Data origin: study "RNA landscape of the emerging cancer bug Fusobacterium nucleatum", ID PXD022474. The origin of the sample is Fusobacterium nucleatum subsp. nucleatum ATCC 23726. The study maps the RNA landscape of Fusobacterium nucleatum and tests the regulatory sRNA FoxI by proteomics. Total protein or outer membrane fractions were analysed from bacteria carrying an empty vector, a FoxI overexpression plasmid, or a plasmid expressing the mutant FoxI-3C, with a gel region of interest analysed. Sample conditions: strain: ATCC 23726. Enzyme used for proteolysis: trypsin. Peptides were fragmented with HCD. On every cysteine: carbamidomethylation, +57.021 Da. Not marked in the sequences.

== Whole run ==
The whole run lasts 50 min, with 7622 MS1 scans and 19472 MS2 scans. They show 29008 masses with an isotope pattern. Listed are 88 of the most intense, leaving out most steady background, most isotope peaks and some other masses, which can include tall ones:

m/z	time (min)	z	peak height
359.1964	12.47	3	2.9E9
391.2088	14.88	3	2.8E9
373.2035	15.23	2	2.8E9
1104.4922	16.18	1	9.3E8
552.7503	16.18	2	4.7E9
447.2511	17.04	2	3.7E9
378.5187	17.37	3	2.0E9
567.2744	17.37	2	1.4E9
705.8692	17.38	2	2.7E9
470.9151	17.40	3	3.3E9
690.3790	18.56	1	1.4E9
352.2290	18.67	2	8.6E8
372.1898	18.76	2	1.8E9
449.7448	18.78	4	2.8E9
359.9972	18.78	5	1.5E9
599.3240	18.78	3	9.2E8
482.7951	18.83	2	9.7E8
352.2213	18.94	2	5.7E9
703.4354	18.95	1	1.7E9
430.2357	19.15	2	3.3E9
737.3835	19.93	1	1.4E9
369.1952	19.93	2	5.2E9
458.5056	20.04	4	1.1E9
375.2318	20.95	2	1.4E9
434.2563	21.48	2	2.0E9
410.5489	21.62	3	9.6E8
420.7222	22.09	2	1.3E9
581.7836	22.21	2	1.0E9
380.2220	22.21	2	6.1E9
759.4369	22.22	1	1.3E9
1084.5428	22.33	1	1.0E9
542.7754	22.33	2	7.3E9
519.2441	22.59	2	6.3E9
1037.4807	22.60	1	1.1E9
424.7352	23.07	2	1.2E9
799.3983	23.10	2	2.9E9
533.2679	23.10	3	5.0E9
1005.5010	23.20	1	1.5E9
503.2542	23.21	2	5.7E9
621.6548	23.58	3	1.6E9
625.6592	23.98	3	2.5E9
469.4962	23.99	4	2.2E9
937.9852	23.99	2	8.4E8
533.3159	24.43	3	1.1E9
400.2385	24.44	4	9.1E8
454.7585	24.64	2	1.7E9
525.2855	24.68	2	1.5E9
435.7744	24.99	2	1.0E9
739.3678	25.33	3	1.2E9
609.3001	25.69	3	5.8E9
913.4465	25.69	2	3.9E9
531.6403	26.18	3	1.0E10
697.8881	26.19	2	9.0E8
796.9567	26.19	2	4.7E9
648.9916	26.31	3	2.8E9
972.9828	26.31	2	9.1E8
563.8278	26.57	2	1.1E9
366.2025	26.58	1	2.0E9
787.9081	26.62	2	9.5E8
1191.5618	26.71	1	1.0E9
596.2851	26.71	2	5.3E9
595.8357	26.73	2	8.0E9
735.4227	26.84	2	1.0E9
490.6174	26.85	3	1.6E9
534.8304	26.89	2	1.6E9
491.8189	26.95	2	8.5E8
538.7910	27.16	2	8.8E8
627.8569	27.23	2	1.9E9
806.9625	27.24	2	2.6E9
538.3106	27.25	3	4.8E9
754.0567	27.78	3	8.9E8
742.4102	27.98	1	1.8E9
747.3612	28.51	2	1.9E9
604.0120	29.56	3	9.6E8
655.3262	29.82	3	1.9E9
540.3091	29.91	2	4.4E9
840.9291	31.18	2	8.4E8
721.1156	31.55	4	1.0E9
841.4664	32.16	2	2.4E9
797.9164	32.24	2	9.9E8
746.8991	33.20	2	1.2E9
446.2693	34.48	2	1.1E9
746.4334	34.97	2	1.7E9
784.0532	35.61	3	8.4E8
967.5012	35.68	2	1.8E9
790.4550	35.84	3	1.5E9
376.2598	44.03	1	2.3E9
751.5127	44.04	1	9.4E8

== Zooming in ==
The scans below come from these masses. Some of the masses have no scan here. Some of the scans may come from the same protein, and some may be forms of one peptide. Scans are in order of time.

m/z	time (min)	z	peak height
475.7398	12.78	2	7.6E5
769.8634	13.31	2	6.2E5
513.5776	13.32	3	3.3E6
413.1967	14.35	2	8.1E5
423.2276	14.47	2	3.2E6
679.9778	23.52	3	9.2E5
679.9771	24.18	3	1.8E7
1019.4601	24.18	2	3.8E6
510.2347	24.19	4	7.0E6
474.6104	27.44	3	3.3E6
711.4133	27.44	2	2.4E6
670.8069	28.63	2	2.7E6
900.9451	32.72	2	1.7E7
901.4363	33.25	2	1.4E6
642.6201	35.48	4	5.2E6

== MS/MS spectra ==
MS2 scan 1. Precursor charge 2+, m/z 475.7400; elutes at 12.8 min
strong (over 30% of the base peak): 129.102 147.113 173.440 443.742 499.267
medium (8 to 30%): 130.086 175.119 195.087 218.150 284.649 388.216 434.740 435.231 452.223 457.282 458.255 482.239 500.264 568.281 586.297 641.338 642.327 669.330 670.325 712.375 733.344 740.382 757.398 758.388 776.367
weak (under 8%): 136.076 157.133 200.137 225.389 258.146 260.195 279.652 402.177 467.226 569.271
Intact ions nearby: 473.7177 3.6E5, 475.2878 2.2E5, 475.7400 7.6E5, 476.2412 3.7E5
Potential peptides:
  RINDSM(ox)AK (98%)
Fragment ions: y1 (147.113); y2 (218.150); y4 (452.223); b4 (499.267); b5 (586.297); b6 (733.344); y1-H2O (129.102); y1-NH3 (130.086); y7-H2O (776.367); b4-NH3 (482.239); b5-H2O (568.281); b5-NH3 (569.271); b5-H2O^2+ (284.649); prec-CH4SO^2+ (443.742); prec-NH3^2+ (467.226)

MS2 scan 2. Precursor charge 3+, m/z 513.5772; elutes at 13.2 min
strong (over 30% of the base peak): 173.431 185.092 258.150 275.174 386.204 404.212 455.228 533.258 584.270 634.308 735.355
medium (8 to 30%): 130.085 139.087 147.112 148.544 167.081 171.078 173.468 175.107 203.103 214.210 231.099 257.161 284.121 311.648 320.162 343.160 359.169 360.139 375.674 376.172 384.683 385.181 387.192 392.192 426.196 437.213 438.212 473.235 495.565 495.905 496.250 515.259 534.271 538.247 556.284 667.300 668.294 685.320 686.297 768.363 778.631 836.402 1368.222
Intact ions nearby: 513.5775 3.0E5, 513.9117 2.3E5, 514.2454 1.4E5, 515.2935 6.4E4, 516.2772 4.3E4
Potential peptides:
  ESKQETTTTEEQK (99%)
Fragment ions: y1 (147.112); y2 (275.174); y3 (404.212); y4 (533.258); y5 (634.308); y6 (735.355); y7 (836.402); b4 (473.235); y1-NH3 (130.085); y2-H2O (257.161); y2-NH3 (258.150); y3-H2O (386.204); y3-NH3 (387.192); y6-H2O^2+ (359.169); b4-H2O (455.228); b5-H2O (584.270); b6-H2O (685.320); b6-NH3 (686.297); b6-H2O^2+ (343.160); internal TT-CO (175.107); internal TT-H2O (185.092); internal TT (203.103); internal ET (231.099); internal TEE (360.139)

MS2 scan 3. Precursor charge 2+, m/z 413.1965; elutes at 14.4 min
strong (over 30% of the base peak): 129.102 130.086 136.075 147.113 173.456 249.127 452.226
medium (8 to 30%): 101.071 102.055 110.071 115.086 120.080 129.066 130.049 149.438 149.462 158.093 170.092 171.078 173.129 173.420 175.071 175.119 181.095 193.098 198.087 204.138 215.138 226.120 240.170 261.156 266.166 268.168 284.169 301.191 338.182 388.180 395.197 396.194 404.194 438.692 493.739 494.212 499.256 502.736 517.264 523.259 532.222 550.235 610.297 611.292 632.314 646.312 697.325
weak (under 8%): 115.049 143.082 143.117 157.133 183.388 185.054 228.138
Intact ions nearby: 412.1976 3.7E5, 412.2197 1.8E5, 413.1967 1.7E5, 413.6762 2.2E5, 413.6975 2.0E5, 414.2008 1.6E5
Potential peptides:
  QSSANYR (99%)
Fragment ions: y1 (175.119); y2 (338.182); y3 (452.226); y4 (523.259); y5 (610.297); y6 (697.325); y1-NH3 (158.093); b2-H2O (198.087); a1 (101.071); prec-H2O^2+ (404.194); imm(Y) (136.075)

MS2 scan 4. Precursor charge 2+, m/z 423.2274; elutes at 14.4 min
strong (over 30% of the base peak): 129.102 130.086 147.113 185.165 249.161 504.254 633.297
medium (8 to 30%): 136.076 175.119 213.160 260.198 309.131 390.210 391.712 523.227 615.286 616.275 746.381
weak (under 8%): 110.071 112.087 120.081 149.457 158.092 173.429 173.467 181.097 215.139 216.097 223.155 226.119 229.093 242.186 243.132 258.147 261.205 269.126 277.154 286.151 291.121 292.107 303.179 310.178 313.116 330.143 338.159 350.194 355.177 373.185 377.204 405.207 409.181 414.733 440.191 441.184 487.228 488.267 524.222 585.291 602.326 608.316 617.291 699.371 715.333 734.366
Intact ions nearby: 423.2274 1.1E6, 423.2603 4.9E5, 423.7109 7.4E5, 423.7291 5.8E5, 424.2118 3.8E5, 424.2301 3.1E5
Potential peptides:
  VIENSQR (99%)
Fragment ions: y1 (175.119); y2 (303.179); y3 (390.210); y4 (504.254); y5 (633.297); y6 (746.381); b2 (213.160); y1-NH3 (158.092); y2-NH3 (286.151); y3-NH3 (373.185); y4-NH3 (487.228); y5-H2O (615.286); y5-NH3 (616.275); a2 (185.165); internal IE-CO (215.139); internal SQ (216.097); internal IE (243.132); internal NSQ (330.143); imm(R-NH3) (112.087)

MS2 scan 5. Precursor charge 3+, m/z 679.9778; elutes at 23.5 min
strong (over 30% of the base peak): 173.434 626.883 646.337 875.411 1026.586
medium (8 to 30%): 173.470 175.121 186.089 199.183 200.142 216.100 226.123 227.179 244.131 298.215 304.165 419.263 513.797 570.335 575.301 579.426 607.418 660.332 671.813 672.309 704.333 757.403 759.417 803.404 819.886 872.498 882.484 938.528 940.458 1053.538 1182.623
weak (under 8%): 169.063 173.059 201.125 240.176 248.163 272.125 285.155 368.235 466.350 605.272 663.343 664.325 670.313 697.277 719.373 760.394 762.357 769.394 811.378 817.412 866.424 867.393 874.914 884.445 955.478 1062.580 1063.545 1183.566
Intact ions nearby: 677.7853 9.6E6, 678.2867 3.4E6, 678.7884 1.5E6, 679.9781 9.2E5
Potential peptides:
  DGVQDGFHEIYNEDGSKK (90%)
Fragment ions: y4 (419.263); y6 (663.343); y8 (940.458); y9 (1053.538); y11^2+ (660.332); y13^2+ (762.357); y14^2+ (819.886); b2 (173.059); b3 (272.125); y14-NH3^2+ (811.378); y15-H2O^2+ (874.914); y15-NH3^2+ (875.411); a3 (244.131)

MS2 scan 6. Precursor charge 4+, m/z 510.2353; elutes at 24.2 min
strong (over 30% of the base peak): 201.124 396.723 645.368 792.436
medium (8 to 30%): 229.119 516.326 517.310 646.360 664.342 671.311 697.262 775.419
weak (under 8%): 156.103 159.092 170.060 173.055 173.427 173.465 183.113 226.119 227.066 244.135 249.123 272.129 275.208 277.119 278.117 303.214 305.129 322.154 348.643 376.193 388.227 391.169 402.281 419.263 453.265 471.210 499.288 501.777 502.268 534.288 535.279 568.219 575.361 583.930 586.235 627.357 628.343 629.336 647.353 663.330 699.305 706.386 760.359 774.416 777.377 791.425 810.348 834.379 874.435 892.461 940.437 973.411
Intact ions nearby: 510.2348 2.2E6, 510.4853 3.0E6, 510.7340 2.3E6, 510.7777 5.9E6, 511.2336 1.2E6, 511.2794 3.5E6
Same neutral mass as scan 5, at another charge. The peaks in common include that scan's b2, b3, y4, y6 and y8.
Potential peptides:
  DGVQDGFHEIYNEDGSKK (90%)
Fragment ions: y2 (275.208); y4 (419.263); y5 (534.288); y6 (663.330); y7 (777.377); y8 (940.437); b2 (173.055); b3 (272.129); b14^2+ (810.348); y7-NH3 (760.359)
Probably co-isolated: DIFENVRK (2+, m/z 510.78): b2 (229.119); y2 (303.214); y3 (402.281); y4 (516.326); y5 (645.368); y6 (792.436)

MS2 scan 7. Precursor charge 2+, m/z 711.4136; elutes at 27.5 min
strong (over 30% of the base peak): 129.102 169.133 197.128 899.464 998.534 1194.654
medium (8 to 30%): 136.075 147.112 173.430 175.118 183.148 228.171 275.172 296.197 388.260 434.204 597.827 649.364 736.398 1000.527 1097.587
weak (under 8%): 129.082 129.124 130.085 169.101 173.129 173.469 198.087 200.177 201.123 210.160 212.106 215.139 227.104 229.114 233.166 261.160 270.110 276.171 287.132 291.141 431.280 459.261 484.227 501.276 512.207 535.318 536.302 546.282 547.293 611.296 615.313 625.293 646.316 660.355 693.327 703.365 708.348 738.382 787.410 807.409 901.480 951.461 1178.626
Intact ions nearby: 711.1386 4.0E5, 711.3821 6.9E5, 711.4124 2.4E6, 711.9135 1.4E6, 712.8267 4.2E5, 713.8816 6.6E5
Potential peptides:
  KVPVVYSNFIGAK (99%)
Fragment ions: y1 (147.112); y3 (275.172); y4 (388.260); y5 (535.318); y6 (649.364); y7 (736.398); y8 (899.464); y9 (998.534); y10 (1097.587); y11 (1194.654); y11^2+ (597.827); b2 (228.171); y1-H2O (129.102); y1-NH3 (130.085); y2-NH3 (201.123); b2-H2O (210.160); a2 (200.177); internal VPV (296.197); internal PVVY (459.261); imm(Y) (136.075)

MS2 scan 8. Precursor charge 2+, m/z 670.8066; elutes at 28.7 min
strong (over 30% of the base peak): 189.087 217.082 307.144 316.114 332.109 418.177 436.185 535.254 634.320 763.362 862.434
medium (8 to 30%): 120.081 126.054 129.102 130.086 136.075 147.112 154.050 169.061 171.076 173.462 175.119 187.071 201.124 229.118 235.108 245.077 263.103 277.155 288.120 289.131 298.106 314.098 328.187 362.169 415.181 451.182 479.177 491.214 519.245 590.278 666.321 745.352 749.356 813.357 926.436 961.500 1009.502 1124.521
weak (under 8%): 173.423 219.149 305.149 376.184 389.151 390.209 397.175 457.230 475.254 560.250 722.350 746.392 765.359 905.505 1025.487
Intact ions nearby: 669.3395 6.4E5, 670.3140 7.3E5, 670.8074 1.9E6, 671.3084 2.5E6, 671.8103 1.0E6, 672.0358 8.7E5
Potential peptides:
  SEDFVEVVECK (99%)
Fragment ions: y1 (147.112); y2 (307.144); y3 (436.185); y4 (535.254); y5 (634.320); y6 (763.362); y7 (862.434); y8 (1009.502); y9 (1124.521); b2 (217.082); b3 (332.109); b4 (479.177); y1-H2O (129.102); y1-NH3 (130.086); y2-H2O (289.131); y3-H2O (418.177); y6-H2O (745.352); b3-H2O (314.098); a2 (189.087); a4 (451.182); internal VE-CO (201.124); internal VE (229.118); internal DF-CO (235.108); internal ED (245.077); internal DF (263.103); internal VEV (328.187); internal DFV (362.169); internal FVE (376.184); internal VEC (389.151); internal EVVE (457.230); internal FVEV (475.254); internal EDFV (491.214); imm(F) (120.081)

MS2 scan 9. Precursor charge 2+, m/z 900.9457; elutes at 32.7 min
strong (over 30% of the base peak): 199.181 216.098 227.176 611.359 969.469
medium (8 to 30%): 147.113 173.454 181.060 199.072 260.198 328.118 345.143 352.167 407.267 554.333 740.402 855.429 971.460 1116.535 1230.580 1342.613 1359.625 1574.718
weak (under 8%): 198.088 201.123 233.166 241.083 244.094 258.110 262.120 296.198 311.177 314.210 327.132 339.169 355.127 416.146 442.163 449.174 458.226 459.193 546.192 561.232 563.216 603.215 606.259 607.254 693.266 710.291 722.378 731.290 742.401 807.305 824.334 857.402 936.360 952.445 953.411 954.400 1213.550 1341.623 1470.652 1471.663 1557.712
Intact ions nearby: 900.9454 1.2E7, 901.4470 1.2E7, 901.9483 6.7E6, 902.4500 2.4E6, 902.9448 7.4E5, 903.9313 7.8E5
Potential peptides:
  LISQENFNDEGFFIK (99%)
Fragment ions: y1 (147.113); y2 (260.198); y3 (407.267); y4 (554.333); y5 (611.359); y6 (740.402); y7 (855.429); y8 (969.469); y9 (1116.535); y10 (1230.580); y11 (1359.625); y13 (1574.718); b2 (227.176); b3 (314.210); y6-H2O (722.378); y8-NH3 (952.445); y10-NH3 (1213.550); y11-H2O (1341.623); y11-NH3 (1342.613); y12-NH3 (1470.652); y13-NH3 (1557.712); b3-H2O (296.198); a2 (199.181); internal SQ-H2O (198.088); internal IS (201.123); internal SQ (216.098); internal EN (244.094); internal QE (258.110); internal NF (262.120); internal SQE-H2O (327.132); internal SQE (345.143); internal GFF (352.167); internal NDEG (416.146); internal ISQE (458.226); y12-NH3 13C (1471.663)

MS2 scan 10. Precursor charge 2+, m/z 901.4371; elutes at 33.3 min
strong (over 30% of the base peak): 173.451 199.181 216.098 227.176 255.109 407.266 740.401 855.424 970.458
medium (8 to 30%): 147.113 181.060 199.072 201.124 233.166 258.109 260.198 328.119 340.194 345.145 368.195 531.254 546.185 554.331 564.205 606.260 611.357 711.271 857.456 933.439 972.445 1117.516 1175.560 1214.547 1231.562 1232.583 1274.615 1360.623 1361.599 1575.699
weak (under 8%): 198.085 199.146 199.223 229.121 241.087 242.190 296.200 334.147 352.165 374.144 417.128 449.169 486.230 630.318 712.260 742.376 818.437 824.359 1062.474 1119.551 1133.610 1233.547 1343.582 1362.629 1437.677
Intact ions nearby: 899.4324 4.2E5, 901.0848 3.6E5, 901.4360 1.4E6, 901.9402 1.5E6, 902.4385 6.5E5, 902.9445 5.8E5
Compared with scan 9, this peptide measures about 0.98 Da heavier. The peaks in common include scan 9's b2, y1, y2, y3, y4, y5, y6 and y7. Shifted by that mass: that scan's y8 to 970.458, y9 to 1117.516, y10 to 1231.562, y11 to 1360.623, y13 to 1575.699.
Potential peptides:
  LISQENFN(deam)DEGFFIK (99%)
Fragment ions: y1 (147.113); y2 (260.198); y3 (407.266); y4 (554.331); y5 (611.357); y6 (740.401); y7 (855.424); y8 (970.458); y9 (1117.516); y10 (1231.562); y11 (1360.623); y13 (1575.699); b2 (227.176); b9 (1062.474); y10-NH3 (1214.547); y11-NH3 (1343.582); b3-H2O (296.200); a2 (199.181); internal IS (201.124); internal SQ (216.098); internal QE (258.109); internal GFF (352.165); internal N(deam)DEG (417.128); internal DEGF (449.169)

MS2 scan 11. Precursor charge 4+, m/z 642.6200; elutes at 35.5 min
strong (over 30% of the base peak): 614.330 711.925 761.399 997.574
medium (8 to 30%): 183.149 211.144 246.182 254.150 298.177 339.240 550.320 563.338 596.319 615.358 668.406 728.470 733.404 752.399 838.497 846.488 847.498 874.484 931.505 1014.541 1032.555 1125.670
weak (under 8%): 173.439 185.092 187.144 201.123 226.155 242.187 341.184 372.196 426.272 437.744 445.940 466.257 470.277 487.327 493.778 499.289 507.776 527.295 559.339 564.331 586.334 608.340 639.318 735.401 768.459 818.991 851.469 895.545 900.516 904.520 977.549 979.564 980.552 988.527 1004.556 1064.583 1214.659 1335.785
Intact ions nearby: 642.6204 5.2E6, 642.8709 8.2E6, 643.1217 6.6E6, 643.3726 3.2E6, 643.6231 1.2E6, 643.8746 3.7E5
Potential peptides:
  KVPAAYMLGALFLVAIFNVLFNR (60%)
  none of these (40%)
Fragment ions: y15^2+ (847.498); b7 (761.399); b8 (874.484); b8^2+ (437.744); b9 (931.505); b9^2+ (466.257); b2-NH3 (211.144); b7-H2O^2+ (372.196); a7 (733.404); a8 (846.488)

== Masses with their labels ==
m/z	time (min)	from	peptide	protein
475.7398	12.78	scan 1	RINDSM(ox)AK	wbtE
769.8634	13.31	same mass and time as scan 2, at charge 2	ESKQETTTTEEQK	Efflux transporter, RND family, MFP subunit (D5REV8)
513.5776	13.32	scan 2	ESKQETTTTEEQK	Efflux transporter, RND family, MFP subunit (D5REV8)
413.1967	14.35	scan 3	QSSANYR	cas5
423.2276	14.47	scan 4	VIENSQR	wbtE
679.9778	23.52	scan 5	DGVQDGFHEIYNEDGSKK	MORN repeat protein (D5RAH8)
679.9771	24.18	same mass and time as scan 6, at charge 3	DGVQDGFHEIYNEDGSKK	MORN repeat protein (D5RAH8)
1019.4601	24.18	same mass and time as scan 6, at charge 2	DGVQDGFHEIYNEDGSKK	MORN repeat protein (D5RAH8)
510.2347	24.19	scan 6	DGVQDGFHEIYNEDGSKK	MORN repeat protein (D5RAH8)
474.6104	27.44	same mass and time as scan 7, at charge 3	KVPVVYSNFIGAK	cas5
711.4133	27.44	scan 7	KVPVVYSNFIGAK	cas5
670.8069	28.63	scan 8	SEDFVEVVECK	cas5
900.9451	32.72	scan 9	LISQENFNDEGFFIK	MORN repeat protein (D5RAH8)
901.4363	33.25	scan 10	LISQENFN(deam)DEGFFIK	MORN repeat protein (D5RAH8)
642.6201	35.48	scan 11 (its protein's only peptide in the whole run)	KVPAAYMLGALFLVAIFNVLFNR (uncertain)	Putative membrane protein AbrB (D5RFT9), if the peptide is right (rests on one peptide)

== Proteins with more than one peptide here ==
- Scans 1 and 4: 2 peptides of Nucleotide sugar dehydrogenase (wbtE, D5RFH2). These scans cover residues 208-214 and 287-294 of its 432 residues.
- Scans 3, 7 and 8: 3 peptides of CRISPR-associated protein Cas5 (cas5, D5RD28). These scans cover residues 10-16, 254-264 and 327-339 of its 366 residues.
- Scans 5, 6, 9 and 10: 2 peptides of MORN repeat protein (HMPREF0397_0213, D5RAH8). These scans cover residues 278-295 and 305-319 of its 368 residues.